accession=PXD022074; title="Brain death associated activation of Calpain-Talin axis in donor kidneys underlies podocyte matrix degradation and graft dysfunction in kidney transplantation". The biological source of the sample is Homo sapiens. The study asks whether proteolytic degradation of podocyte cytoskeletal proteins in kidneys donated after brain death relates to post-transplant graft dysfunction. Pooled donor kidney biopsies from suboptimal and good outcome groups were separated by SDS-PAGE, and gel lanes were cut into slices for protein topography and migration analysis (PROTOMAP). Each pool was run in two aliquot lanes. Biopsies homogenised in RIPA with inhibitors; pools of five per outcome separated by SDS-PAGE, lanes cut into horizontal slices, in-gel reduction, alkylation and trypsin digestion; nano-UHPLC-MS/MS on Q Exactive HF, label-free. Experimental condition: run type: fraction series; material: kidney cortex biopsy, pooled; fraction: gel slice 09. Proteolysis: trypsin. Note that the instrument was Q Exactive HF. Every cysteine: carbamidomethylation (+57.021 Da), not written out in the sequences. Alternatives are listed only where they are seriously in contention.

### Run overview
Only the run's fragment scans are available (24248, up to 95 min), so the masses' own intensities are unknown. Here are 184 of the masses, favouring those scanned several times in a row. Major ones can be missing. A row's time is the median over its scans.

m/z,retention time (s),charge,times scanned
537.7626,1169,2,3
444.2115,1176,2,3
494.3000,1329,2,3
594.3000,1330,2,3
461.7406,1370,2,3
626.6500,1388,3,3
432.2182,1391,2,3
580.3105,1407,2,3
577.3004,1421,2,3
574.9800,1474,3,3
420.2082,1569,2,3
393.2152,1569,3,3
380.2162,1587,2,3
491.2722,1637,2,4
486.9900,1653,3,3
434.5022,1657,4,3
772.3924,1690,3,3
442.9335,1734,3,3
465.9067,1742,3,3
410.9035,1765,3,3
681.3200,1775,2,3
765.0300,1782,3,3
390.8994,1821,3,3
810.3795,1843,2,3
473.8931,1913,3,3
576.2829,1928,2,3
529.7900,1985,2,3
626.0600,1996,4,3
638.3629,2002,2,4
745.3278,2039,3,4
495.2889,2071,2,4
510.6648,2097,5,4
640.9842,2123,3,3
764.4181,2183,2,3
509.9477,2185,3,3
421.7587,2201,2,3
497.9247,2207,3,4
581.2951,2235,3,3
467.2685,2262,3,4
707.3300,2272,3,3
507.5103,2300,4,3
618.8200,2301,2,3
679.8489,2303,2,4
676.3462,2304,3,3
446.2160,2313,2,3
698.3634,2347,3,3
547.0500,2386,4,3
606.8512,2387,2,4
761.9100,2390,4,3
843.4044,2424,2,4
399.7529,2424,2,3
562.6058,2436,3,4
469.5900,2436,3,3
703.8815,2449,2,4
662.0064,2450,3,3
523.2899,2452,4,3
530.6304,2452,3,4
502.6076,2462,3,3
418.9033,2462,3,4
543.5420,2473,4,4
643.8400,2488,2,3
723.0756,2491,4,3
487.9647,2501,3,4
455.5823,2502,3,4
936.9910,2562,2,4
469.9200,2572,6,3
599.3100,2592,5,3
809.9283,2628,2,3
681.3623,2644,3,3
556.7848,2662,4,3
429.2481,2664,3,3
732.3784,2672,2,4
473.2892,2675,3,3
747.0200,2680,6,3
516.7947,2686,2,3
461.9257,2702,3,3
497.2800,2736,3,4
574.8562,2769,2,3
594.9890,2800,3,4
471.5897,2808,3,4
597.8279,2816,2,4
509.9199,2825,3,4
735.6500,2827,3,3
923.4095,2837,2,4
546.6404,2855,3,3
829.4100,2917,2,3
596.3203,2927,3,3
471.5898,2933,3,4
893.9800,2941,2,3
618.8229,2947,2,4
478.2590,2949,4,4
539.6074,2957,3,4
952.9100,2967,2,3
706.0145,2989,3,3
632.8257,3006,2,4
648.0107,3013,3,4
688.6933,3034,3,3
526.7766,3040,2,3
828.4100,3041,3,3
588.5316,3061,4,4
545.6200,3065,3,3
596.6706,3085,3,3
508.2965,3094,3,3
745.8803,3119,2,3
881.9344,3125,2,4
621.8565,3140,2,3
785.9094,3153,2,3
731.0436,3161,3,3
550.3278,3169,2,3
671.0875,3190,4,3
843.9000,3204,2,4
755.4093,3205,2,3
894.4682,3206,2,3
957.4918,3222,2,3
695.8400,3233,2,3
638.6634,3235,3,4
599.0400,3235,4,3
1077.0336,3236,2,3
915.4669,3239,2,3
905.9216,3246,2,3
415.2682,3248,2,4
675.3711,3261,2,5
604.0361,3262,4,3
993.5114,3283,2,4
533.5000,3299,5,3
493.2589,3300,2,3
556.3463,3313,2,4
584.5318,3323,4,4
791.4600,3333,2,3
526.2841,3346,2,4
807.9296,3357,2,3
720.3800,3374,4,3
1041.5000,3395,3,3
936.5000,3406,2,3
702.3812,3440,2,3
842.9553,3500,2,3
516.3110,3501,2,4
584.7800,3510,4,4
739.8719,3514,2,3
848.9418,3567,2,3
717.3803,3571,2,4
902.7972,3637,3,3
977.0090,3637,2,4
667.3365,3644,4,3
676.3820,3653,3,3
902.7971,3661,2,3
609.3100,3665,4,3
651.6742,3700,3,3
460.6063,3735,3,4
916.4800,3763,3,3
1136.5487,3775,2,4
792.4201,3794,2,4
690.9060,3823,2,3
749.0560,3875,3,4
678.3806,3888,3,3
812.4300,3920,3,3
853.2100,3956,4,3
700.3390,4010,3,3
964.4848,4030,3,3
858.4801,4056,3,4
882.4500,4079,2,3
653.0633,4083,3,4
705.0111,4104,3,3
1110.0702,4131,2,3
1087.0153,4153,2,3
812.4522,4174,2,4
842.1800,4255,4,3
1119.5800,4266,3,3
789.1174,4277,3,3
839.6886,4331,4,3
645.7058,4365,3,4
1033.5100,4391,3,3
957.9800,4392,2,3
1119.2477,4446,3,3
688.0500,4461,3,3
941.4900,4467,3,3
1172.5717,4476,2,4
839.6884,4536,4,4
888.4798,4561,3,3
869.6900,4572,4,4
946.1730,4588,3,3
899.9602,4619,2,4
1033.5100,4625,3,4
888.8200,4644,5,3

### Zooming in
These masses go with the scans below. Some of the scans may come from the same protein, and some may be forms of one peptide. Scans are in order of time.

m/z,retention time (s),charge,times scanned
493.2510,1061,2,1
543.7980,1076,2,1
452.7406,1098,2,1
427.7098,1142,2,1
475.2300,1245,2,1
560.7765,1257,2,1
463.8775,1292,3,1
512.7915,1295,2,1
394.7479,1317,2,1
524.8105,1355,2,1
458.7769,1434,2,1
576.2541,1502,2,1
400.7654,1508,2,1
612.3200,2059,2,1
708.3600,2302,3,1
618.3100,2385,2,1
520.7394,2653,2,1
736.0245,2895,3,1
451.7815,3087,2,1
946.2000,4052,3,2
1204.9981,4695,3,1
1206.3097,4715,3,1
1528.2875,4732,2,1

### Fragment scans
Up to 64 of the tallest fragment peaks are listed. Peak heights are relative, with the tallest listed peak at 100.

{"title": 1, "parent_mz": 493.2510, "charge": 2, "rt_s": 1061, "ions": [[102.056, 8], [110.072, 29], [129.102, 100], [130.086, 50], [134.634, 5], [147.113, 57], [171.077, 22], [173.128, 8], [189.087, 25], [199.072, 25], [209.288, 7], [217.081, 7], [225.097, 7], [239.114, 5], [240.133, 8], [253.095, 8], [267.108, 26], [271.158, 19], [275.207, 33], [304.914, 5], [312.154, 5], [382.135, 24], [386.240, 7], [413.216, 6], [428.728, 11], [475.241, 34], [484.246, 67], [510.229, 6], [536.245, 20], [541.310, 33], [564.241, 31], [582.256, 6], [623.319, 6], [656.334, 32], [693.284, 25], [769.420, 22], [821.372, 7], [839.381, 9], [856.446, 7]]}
Fragment ions: 102.056 a1, 110.072 imm H, 129.102 y1-H2O, 130.086 y1-NH3, 147.113 y1, 189.087 a2, 199.072 b2-H2O, 217.081 b2, 225.097 internal DH-CO, 239.114 internal HE-CO, 253.095 internal DH, 267.108 internal HE, 271.158 y4 2+, 275.207 y2, 312.154 b3-H2O, 382.135 internal DHE, 386.240 y3-H2O, 428.728 y7 2+, 484.246 precursor-H2O 2+, 510.229 internal DHEK, 541.310 y4, 564.241 b5-H2O, 582.256 b5, 656.334 y5, 693.284 b6-H2O, 769.420 y6, 821.372 b7-H2O, 839.381 b7, 856.446 y7
Assignment: ESIDHEKK (0.99)

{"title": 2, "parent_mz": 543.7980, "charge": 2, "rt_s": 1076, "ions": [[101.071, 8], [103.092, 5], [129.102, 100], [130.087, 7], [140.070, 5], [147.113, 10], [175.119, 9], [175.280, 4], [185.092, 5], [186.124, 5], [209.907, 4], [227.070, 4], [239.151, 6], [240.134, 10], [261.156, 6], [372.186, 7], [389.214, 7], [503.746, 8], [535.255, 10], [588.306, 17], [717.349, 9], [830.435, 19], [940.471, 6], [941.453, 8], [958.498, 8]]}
Fragment ions: 101.071 imm Q, 129.102 y1-H2O, 130.087 y1-NH3, 147.113 y1, 239.151 b2-H2O, 240.134 b2-NH3, 261.156 y2, 372.186 y3-NH3, 389.214 y3, 588.306 y5, 717.349 y6, 830.435 y7, 940.471 b8, 941.453 y8-NH3, 958.498 y8
Assignment: KQIEAQQNK (0.99)

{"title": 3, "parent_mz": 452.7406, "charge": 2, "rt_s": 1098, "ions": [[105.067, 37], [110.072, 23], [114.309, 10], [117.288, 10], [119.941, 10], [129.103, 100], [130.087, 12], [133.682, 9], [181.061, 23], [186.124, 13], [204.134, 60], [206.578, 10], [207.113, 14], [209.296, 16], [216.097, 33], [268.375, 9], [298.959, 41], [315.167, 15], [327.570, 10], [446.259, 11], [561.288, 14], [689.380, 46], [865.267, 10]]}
Fragment ions: 129.103 y1-H2O, 130.087 y1-NH3, 186.124 y2-H2O, 204.134 y2, 216.097 b2, 315.167 y3-H2O, 446.259 y4, 561.288 y5, 689.380 y6
Assignment: SQKDIEGK (0.99)

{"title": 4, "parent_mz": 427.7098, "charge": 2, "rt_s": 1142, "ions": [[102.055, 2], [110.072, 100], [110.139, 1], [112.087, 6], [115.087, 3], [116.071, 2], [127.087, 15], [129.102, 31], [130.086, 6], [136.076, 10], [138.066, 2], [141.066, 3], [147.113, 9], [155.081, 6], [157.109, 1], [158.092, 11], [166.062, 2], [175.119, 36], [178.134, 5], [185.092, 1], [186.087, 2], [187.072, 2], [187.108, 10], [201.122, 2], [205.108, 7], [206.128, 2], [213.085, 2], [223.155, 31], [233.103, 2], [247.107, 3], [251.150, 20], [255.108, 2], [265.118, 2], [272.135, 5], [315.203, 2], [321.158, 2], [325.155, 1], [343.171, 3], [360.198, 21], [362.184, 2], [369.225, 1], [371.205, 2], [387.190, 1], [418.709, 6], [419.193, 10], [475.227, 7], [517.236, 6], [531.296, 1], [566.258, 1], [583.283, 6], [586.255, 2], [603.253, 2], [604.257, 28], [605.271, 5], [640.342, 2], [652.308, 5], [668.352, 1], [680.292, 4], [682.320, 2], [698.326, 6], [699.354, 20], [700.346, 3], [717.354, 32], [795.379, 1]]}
Fragment ions: 102.055 imm E, 110.072 imm H, 112.087 imm R-NH3, 157.109 y1-H2O, 158.092 y1-NH3, 175.119 y1, 186.087 internal AN, 187.072 internal DA, 223.155 a2, 251.150 b2, 272.135 y2-NH3, 343.171 y3-NH3, 360.198 y3, 362.184 b3-H2O, 418.709 precursor-H2O 2+, 419.193 precursor-NH3 2+, 475.227 y4, 566.258 b5, 586.255 y5-H2O, 652.308 a6, 680.292 b6, 717.354 y6
Assignment: HLEDANR (0.99)

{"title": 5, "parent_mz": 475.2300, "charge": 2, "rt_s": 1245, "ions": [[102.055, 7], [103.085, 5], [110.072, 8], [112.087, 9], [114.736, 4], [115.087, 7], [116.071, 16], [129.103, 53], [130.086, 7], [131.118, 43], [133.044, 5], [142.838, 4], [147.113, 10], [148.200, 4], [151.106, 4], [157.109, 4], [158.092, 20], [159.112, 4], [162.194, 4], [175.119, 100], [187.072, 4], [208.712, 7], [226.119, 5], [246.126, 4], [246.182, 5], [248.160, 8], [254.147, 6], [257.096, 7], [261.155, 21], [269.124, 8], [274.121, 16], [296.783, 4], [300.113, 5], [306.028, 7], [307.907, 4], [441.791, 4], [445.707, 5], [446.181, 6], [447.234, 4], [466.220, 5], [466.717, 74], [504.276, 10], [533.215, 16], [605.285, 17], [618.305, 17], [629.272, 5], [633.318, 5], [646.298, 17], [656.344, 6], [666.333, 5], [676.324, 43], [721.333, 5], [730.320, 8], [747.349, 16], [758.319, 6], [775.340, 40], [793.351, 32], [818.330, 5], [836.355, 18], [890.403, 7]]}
Fragment ions: 102.055 imm E, 112.087 imm R-NH3, 133.044 imm C(cam), 157.109 y1-H2O, 158.092 y1-NH3, 175.119 y1, 300.113 b2-NH3, 446.181 b3, 466.220 precursor-H2O 2+, 466.717 precursor-NH3 2+, 504.276 y4, 533.215 b4, 618.305 a5, 629.272 b5-NH3, 633.318 y5, 646.298 b5, 747.349 a6, 758.319 b6-NH3, 775.340 b6, 793.351 y6
Assignment: RCESLER (0.99)

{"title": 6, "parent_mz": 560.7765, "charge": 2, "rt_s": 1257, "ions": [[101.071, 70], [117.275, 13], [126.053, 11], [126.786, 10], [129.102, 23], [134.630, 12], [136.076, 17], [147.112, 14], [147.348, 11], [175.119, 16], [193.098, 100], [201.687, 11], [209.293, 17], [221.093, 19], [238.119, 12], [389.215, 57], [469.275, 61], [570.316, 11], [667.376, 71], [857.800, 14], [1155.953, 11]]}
Fragment ions: no assignments
Assignment: unknown

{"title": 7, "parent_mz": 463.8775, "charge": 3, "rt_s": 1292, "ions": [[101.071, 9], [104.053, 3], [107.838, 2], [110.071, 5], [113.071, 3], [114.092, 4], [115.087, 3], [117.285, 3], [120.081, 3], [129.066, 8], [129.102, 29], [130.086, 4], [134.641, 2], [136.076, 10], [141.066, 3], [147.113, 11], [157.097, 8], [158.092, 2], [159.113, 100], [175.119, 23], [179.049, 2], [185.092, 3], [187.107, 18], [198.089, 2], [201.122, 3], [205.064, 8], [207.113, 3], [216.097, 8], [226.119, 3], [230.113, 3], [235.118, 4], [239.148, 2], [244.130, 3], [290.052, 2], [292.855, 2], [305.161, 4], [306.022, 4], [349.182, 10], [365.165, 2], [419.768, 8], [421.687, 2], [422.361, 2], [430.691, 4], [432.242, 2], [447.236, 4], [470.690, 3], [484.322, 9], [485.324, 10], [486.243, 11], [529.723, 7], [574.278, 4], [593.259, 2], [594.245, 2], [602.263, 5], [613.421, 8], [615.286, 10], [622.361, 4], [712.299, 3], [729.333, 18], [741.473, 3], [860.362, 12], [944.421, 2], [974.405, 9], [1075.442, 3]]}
Fragment ions: 101.071 internal GA-CO, 104.053 imm M, 110.071 imm H, 129.066 internal GA, 129.102 internal VG-CO, 157.097 internal VG, 158.092 y1-NH3, 159.113 a2, 175.119 y1, 187.107 b2, 198.089 internal TN-H2O, 216.097 internal TN, 226.119 b3-H2O, 230.113 internal GAT, 244.130 b3, 349.182 y3, 365.165 y6 2+, 421.687 y7-H2O 2+, 430.691 y7 2+, 486.243 y4, 529.723 y9-NH3 2+, 593.259 y11-H2O 2+, 602.263 y11 2+, 615.286 y5, 712.299 y6-NH3, 729.333 y6, 860.362 y7, 974.405 y8, 1075.442 y9
Assignment: SVGATNMNEHSSR (0.99)

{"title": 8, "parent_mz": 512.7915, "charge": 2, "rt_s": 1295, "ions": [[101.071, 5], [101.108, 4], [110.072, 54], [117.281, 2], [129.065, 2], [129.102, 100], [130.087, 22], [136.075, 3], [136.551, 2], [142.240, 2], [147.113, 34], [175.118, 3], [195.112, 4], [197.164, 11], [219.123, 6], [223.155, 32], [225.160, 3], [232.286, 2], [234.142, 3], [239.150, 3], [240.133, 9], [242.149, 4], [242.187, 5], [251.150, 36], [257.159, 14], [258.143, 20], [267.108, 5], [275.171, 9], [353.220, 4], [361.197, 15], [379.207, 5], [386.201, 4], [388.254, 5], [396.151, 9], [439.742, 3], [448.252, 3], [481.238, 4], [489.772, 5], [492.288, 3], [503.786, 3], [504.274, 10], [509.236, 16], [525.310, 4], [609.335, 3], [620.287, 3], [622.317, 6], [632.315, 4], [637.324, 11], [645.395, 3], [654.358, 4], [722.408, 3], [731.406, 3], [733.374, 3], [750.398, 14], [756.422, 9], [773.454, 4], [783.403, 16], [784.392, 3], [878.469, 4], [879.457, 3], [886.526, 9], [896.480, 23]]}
Fragment ions: 101.071 imm Q, 101.108 a1, 110.072 imm H, 129.102 y1-H2O, 130.087 y1-NH3, 147.113 y1, 225.160 b2-NH3, 242.187 b2, 257.159 y2-H2O, 258.143 y2-NH3, 275.171 y2, 353.220 b3-H2O, 379.207 internal HLQ, 388.254 y3, 396.151 internal EEH, 439.742 b7 2+, 503.786 precursor-H2O 2+, 504.274 precursor-NH3 2+, 509.236 internal LEEH, 525.310 y4, 609.335 a5, 637.324 b5, 654.358 y5, 733.374 b6-NH3, 783.403 y6, 878.469 b7, 879.457 y7-NH3, 896.480 y7
Assignment: KLEEHLQK (0.99)

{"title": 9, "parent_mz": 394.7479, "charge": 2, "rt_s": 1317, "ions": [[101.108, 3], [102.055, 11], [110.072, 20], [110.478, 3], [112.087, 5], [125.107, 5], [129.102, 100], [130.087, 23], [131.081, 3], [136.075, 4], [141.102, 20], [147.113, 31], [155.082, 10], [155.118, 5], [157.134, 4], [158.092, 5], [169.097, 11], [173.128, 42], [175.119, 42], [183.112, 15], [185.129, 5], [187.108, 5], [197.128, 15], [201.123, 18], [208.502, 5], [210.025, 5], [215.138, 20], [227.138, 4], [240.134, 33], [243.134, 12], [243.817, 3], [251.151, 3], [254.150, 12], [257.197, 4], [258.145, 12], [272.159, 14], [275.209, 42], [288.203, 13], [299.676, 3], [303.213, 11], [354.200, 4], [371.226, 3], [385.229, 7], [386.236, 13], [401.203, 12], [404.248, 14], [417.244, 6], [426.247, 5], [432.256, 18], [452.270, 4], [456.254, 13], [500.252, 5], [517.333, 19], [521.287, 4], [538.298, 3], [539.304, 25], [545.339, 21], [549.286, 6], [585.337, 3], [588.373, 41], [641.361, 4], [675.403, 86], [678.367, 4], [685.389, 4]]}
Fragment ions: 101.108 imm K, 102.055 imm E, 129.102 y1-H2O, 130.087 y1-NH3, 147.113 y1, 157.134 internal AL-CO, 173.128 a2, 183.112 b2-H2O, 185.129 internal AL, 201.123 b2, 215.138 internal LE-CO, 240.134 internal EK-H2O, 243.134 internal LE, 254.150 b3-H2O, 257.197 y2-H2O, 258.145 internal EK, 272.159 b3, 275.209 y2, 371.226 internal LEK, 386.236 precursor-NH3 2+, 401.203 internal SALE, 404.248 y3, 517.333 y4, 588.373 y5, 675.403 y6
Assignment: LSALEKK (0.99)

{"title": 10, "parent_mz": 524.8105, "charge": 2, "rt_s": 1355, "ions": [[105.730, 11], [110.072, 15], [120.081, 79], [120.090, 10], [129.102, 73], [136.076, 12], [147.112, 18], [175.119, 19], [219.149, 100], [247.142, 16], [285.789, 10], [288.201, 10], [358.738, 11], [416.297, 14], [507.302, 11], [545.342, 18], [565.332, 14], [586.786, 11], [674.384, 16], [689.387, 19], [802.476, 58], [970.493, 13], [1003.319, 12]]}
Fragment ions: no assignments
Assignment: unidentified

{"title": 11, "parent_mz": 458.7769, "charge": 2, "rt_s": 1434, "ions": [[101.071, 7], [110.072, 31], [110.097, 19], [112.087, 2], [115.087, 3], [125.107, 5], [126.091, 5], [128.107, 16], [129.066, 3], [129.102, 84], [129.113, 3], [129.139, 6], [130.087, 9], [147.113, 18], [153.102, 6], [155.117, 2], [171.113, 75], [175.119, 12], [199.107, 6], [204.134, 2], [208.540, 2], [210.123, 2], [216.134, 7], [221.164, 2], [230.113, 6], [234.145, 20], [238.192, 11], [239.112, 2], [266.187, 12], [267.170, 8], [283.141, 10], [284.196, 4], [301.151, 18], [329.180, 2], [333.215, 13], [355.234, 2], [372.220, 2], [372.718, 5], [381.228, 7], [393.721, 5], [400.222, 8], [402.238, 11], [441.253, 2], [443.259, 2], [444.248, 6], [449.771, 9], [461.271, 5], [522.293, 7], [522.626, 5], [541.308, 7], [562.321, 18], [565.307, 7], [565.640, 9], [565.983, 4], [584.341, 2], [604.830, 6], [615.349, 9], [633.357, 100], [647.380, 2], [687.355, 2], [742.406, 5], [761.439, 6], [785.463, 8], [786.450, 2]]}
Fragment ions: 101.071 imm Q, 115.087 a2, 129.102 y1-H2O, 130.087 y1-NH3, 147.113 y1, 216.134 y2-H2O, 234.145 y2, 333.215 y3, 355.234 b4, 443.259 y4-H2O, 444.248 y4-NH3, 449.771 precursor-H2O 2+, 461.271 y4, 562.321 y5, 584.341 b6
Assignment: AAVLTQVSK (0.98)

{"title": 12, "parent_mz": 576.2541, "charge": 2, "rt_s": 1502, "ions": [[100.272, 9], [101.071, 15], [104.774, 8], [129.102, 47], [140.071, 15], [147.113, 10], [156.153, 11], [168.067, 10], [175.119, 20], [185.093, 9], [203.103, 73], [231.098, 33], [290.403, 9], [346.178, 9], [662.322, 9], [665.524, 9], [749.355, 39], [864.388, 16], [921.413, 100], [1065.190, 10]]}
Fragment ions: 101.071 imm Q, 175.119 y1, 203.103 a2, 231.098 b2, 662.322 y5, 749.355 y6, 864.388 y7, 921.413 y8
Assignment: TEGDSQEMVR (0.99)

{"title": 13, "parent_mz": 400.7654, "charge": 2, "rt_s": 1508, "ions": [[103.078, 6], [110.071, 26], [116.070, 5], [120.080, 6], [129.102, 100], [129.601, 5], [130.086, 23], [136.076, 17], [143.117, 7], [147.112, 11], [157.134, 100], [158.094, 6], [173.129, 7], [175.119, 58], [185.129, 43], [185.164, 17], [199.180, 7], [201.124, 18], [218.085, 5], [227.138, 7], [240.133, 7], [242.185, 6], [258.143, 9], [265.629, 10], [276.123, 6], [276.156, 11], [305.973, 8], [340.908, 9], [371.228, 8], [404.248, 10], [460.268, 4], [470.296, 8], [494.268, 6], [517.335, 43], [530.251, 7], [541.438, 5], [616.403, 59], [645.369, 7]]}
Fragment ions: 129.102 y1-H2O, 130.086 y1-NH3, 147.112 y1, 157.134 a2, 185.129 b2, 242.185 internal LK, 258.143 y2-H2O, 276.156 y2, 371.228 internal LKE, 404.248 y3, 470.296 internal VLKE, 517.335 y4, 616.403 y5
Assignment: ALVLKEK (0.98)

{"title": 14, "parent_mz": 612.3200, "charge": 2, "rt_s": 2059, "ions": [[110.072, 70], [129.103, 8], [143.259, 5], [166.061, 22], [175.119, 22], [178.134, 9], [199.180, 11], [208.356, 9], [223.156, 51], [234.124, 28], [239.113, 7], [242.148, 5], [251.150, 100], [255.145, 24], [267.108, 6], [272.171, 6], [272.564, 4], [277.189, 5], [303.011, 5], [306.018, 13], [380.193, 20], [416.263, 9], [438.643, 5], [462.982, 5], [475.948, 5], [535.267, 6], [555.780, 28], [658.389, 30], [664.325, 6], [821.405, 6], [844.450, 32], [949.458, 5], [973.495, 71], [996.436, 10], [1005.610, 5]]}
Fragment ions: 110.072 imm H, 175.119 y1, 223.156 a2, 239.113 internal HE-CO, 242.148 internal LQ, 251.150 b2, 267.108 internal HE, 380.193 b3, 416.263 y3, 555.780 y9 2+, 658.389 y5, 844.450 y7, 973.495 y8
Assignment: LHEADLELQR (0.99)

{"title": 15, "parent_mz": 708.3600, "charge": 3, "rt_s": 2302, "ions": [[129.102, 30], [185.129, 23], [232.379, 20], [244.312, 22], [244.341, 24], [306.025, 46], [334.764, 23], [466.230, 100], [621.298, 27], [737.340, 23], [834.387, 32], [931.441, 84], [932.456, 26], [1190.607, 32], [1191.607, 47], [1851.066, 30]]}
Fragment ions: 466.230 y9 2+, 737.340 y7, 834.387 y8, 931.441 y9, 1190.607 b9, 1191.607 b9 iso1
Assignment: KREYIEELEPPTDSSTAR via the M+2 peak (0.60)

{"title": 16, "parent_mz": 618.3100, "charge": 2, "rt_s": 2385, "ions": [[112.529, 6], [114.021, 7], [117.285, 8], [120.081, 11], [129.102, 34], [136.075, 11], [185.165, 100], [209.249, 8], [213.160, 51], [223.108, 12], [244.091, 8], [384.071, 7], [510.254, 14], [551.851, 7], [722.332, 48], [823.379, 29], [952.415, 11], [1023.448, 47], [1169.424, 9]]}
Fragment ions: 120.081 imm F, 129.102 y1-H2O, 185.165 a2, 213.160 b2, 510.254 y4, 722.332 y6, 823.379 y7, 952.415 y8, 1023.448 y9
Assignment: VLAETPDSFEK (0.99)

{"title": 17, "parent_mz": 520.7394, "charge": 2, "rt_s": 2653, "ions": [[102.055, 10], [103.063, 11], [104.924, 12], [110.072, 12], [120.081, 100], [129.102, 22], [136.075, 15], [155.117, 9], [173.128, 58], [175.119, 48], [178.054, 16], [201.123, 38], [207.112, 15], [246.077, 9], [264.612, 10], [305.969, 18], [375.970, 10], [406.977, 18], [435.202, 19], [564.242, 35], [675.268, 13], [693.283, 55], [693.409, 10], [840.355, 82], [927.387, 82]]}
Fragment ions: 102.055 imm E, 120.081 imm F, 173.128 a2, 175.119 y1, 201.123 b2, 435.202 y3, 564.242 y4, 693.283 y5, 840.355 y6, 927.387 y7
Assignment: LSFEEMER (0.99)

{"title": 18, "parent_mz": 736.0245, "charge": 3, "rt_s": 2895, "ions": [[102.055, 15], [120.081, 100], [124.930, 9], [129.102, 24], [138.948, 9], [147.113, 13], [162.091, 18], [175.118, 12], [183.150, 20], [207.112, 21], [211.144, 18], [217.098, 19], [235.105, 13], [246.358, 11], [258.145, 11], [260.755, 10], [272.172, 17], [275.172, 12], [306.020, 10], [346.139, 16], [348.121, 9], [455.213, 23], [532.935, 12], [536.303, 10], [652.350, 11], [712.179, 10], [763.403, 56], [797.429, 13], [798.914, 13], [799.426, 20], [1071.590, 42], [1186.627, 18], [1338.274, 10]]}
Fragment ions: 102.055 imm E, 120.081 imm F, 129.102 y1-H2O, 147.113 y1, 183.150 internal PL-CO, 207.112 a2, 211.144 internal PL, 217.098 b2-H2O, 235.105 b2, 258.145 y2-NH3, 275.172 y2, 346.139 b3-H2O, 348.121 internal SEM, 455.213 internal PLED, 536.303 y9 2+, 763.403 y13 2+, 798.914 y14 2+, 1071.590 y9, 1186.627 y10
Assignment: FSEMDAPLEDPVTKEEIQK (0.90)

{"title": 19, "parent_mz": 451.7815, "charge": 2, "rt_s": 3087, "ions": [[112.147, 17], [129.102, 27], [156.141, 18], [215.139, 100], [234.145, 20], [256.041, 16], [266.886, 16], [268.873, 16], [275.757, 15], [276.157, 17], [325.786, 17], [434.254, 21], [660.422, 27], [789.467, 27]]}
Fragment ions: 129.102 y1-H2O, 215.139 a2, 234.145 y2, 434.254 y4, 660.422 y6, 789.467 y7
Assignment: LELLSLSK (0.50); else LEILSISK (0.50)

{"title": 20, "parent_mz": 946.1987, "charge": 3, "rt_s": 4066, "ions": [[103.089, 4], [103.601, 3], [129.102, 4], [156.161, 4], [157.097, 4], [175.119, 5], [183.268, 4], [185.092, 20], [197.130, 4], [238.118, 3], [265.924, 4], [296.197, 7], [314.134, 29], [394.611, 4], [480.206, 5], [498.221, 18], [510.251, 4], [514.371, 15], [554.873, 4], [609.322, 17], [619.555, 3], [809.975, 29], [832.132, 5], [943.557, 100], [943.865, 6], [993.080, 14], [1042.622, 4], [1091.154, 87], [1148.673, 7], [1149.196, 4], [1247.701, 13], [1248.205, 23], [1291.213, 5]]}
Fragment ions: 157.097 internal SP-CO, 175.119 y1, 185.092 internal SP, 197.130 internal PV, 238.118 b3-H2O, 296.197 internal PVV, 314.134 internal PTD, 498.221 internal PSPTD, 514.371 y4, 609.322 internal PTDPVV, 809.975 y15 2+, 943.557 y18 2+, 993.080 y19 2+, 1042.622 y20 2+, 1091.154 y21 2+, 1148.673 y22 2+, 1247.701 y24 2+, 1248.205 y24 2+ iso1, 1291.213 y25 2+
Assignment: ASPSPTDPVVPAVPIGPPPAGFRDILLR (0.90)

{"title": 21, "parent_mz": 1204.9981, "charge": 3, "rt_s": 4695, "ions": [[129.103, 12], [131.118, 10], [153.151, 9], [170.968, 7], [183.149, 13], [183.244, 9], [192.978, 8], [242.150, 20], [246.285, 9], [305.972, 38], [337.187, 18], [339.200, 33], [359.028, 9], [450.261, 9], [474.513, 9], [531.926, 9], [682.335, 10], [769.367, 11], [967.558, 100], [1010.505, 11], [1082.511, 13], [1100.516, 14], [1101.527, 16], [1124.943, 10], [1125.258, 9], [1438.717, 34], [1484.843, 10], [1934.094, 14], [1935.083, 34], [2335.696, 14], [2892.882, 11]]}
Fragment ions: 129.103 y1-H2O, 242.150 b2, 337.187 internal PPAA, 339.200 b3, 967.558 y18 2+, 1010.505 b10, 1438.717 b14, 1484.843 y13, 1934.094 y18
Assignment: LQPPSGTELSPFSPIQPPAAITQVMLLANPLKEK (0.60)

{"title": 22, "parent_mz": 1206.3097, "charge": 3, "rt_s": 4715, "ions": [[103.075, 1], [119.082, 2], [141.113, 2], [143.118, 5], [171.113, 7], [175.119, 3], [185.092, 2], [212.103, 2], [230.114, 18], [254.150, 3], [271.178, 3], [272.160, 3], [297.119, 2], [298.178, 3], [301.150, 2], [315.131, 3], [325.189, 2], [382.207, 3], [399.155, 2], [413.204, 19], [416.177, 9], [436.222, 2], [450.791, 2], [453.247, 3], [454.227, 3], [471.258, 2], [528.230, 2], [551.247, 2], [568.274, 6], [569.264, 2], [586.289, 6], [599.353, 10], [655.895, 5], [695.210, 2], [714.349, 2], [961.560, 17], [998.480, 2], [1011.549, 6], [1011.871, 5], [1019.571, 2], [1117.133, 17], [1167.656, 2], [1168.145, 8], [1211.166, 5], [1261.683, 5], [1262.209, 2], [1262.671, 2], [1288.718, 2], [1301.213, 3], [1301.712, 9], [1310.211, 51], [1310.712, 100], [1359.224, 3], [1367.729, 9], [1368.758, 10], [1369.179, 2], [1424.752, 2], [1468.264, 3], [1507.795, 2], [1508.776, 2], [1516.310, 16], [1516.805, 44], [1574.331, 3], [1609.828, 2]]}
Fragment ions: 143.118 a2, 171.113 b2, 175.119 y1, 185.092 internal PS, 212.103 internal TQ-H2O, 230.114 internal TQ, 254.150 b3-H2O, 271.178 y2-NH3, 272.160 b3, 298.178 internal PSL, 301.150 internal TQA, 315.131 internal QAD, 382.207 b4-H2O, 413.204 internal DPSL, 416.177 internal TQAD, 450.791 y7 2+, 453.247 b5-H2O, 454.227 b5-NH3, 471.258 b5, 568.274 b6-H2O, 569.264 b6-NH3, 586.289 b6, 599.353 y10 2+, 655.895 y11 2+, 961.560 y17 2+, 998.480 b10, 1117.133 y20 2+, 1167.656 y21 2+, 1211.166 y22 2+, 1261.683 y23 2+, 1301.213 y24-H2O 2+, 1301.712 y24-NH3 2+, 1310.211 y24 2+, 1310.712 y24 2+ iso1, 1359.224 y25-NH3 2+, 1367.729 y25 2+, 1507.795 y28-NH3 2+, 1516.310 y28 2+, 1516.805 y28 2+ iso1
Assignment: GLTQADPSLDPTSTPVDNLAAEILPAELRETLLR (0.90)

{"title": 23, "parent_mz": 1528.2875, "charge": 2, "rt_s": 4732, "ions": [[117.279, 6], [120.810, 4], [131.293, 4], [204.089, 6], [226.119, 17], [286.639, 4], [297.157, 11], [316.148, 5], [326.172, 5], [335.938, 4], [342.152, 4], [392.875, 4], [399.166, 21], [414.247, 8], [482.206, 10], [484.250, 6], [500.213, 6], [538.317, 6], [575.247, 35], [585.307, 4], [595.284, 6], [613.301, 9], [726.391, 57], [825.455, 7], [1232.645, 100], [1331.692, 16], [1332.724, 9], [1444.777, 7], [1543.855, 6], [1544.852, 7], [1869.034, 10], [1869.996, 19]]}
Fragment ions: 226.119 internal PQ, 297.157 internal PQA, 326.172 b3, 399.166 internal PDW, 414.247 y4, 500.213 internal PDWT, 575.247 internal PQAYD, 585.307 a5, 595.284 b5-H2O, 613.301 b5, 726.391 y7, 825.455 y8, 1232.645 y11, 1444.777 y13, 1543.855 y14, 1544.852 y14 iso1, 1869.034 y17
Assignment: IPDWTPQAYDPLDVLVPYFVPNTPAAR (0.90)

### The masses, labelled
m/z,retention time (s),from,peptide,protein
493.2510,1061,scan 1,ESIDHEKK,RPS6KA3
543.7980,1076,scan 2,KQIEAQQNK,RPAP3
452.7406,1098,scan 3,SQKDIEGK,DNM2
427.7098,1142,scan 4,HLEDANR,HOOK2
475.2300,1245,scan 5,RCESLER,ATP6V0A4
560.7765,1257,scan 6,unknown,-
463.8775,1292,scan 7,SVGATNMNEHSSR,KIF3A (or a close relative)
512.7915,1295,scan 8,KLEEHLQK,HOOK2
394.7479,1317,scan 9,LSALEKK,KIF3A
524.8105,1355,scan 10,unknown,-
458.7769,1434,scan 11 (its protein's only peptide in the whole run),AAVLTQVSK,TDRD15 (rests on one peptide)
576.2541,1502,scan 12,TEGDSQEMVR,IKBKB
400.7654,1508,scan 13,ALVLKEK,RPAP3
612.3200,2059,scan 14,LHEADLELQR,HOOK2
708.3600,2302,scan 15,KREYIEELEPPTDSSTAR via the M+2 peak (uncertain),"HOOK2, if the peptide is right"
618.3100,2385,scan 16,VLAETPDSFEK,NUP88
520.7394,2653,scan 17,LSFEEMER,NEXN
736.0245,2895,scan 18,FSEMDAPLEDPVTKEEIQK,ATP6V0A4
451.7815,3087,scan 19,LELLSLSK (I or L uncertain),TTN (or a close relative)
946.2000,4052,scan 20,ASPSPTDPVVPAVPIGPPPAGFRDILLR,PC
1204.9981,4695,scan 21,LQPPSGTELSPFSPIQPPAAITQVMLLANPLKEK (uncertain),"GGA3, if the peptide is right"
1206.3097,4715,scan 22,GLTQADPSLDPTSTPVDNLAAEILPAELRETLLR,HOOK2
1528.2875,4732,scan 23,IPDWTPQAYDPLDVLVPYFVPNTPAAR,SGSH

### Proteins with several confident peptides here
- Scans 2 and 13: 2 peptides of RNA polymerase II-associated protein 3 (RPAP3, Q9H6T3). These scans cover residues 133-139 and 271-279 of its 665 residues.
- Scans 4, 8, 14 and 22: 4 peptides of Protein Hook homolog 2 (HOOK2, Q96ED9). These scans cover residues 430-463, 488-494 and 542-559 of its 719 residues. Scan 15 may belong here too.
- Scans 5 and 18: 2 peptides of V-type proton ATPase 116 kDa subunit a 4 (ATP6V0A4, Q9HBG4). These scans cover residues 57-63 and 201-219 of its 840 residues.
- Scans 7 and 9: 2 peptides of Kinesin-like protein KIF3A (KIF3A, Q9Y496). These scans cover residues 207-219 and 472-478 of its 699 residues. 1 of the peptides could also come from a close relative.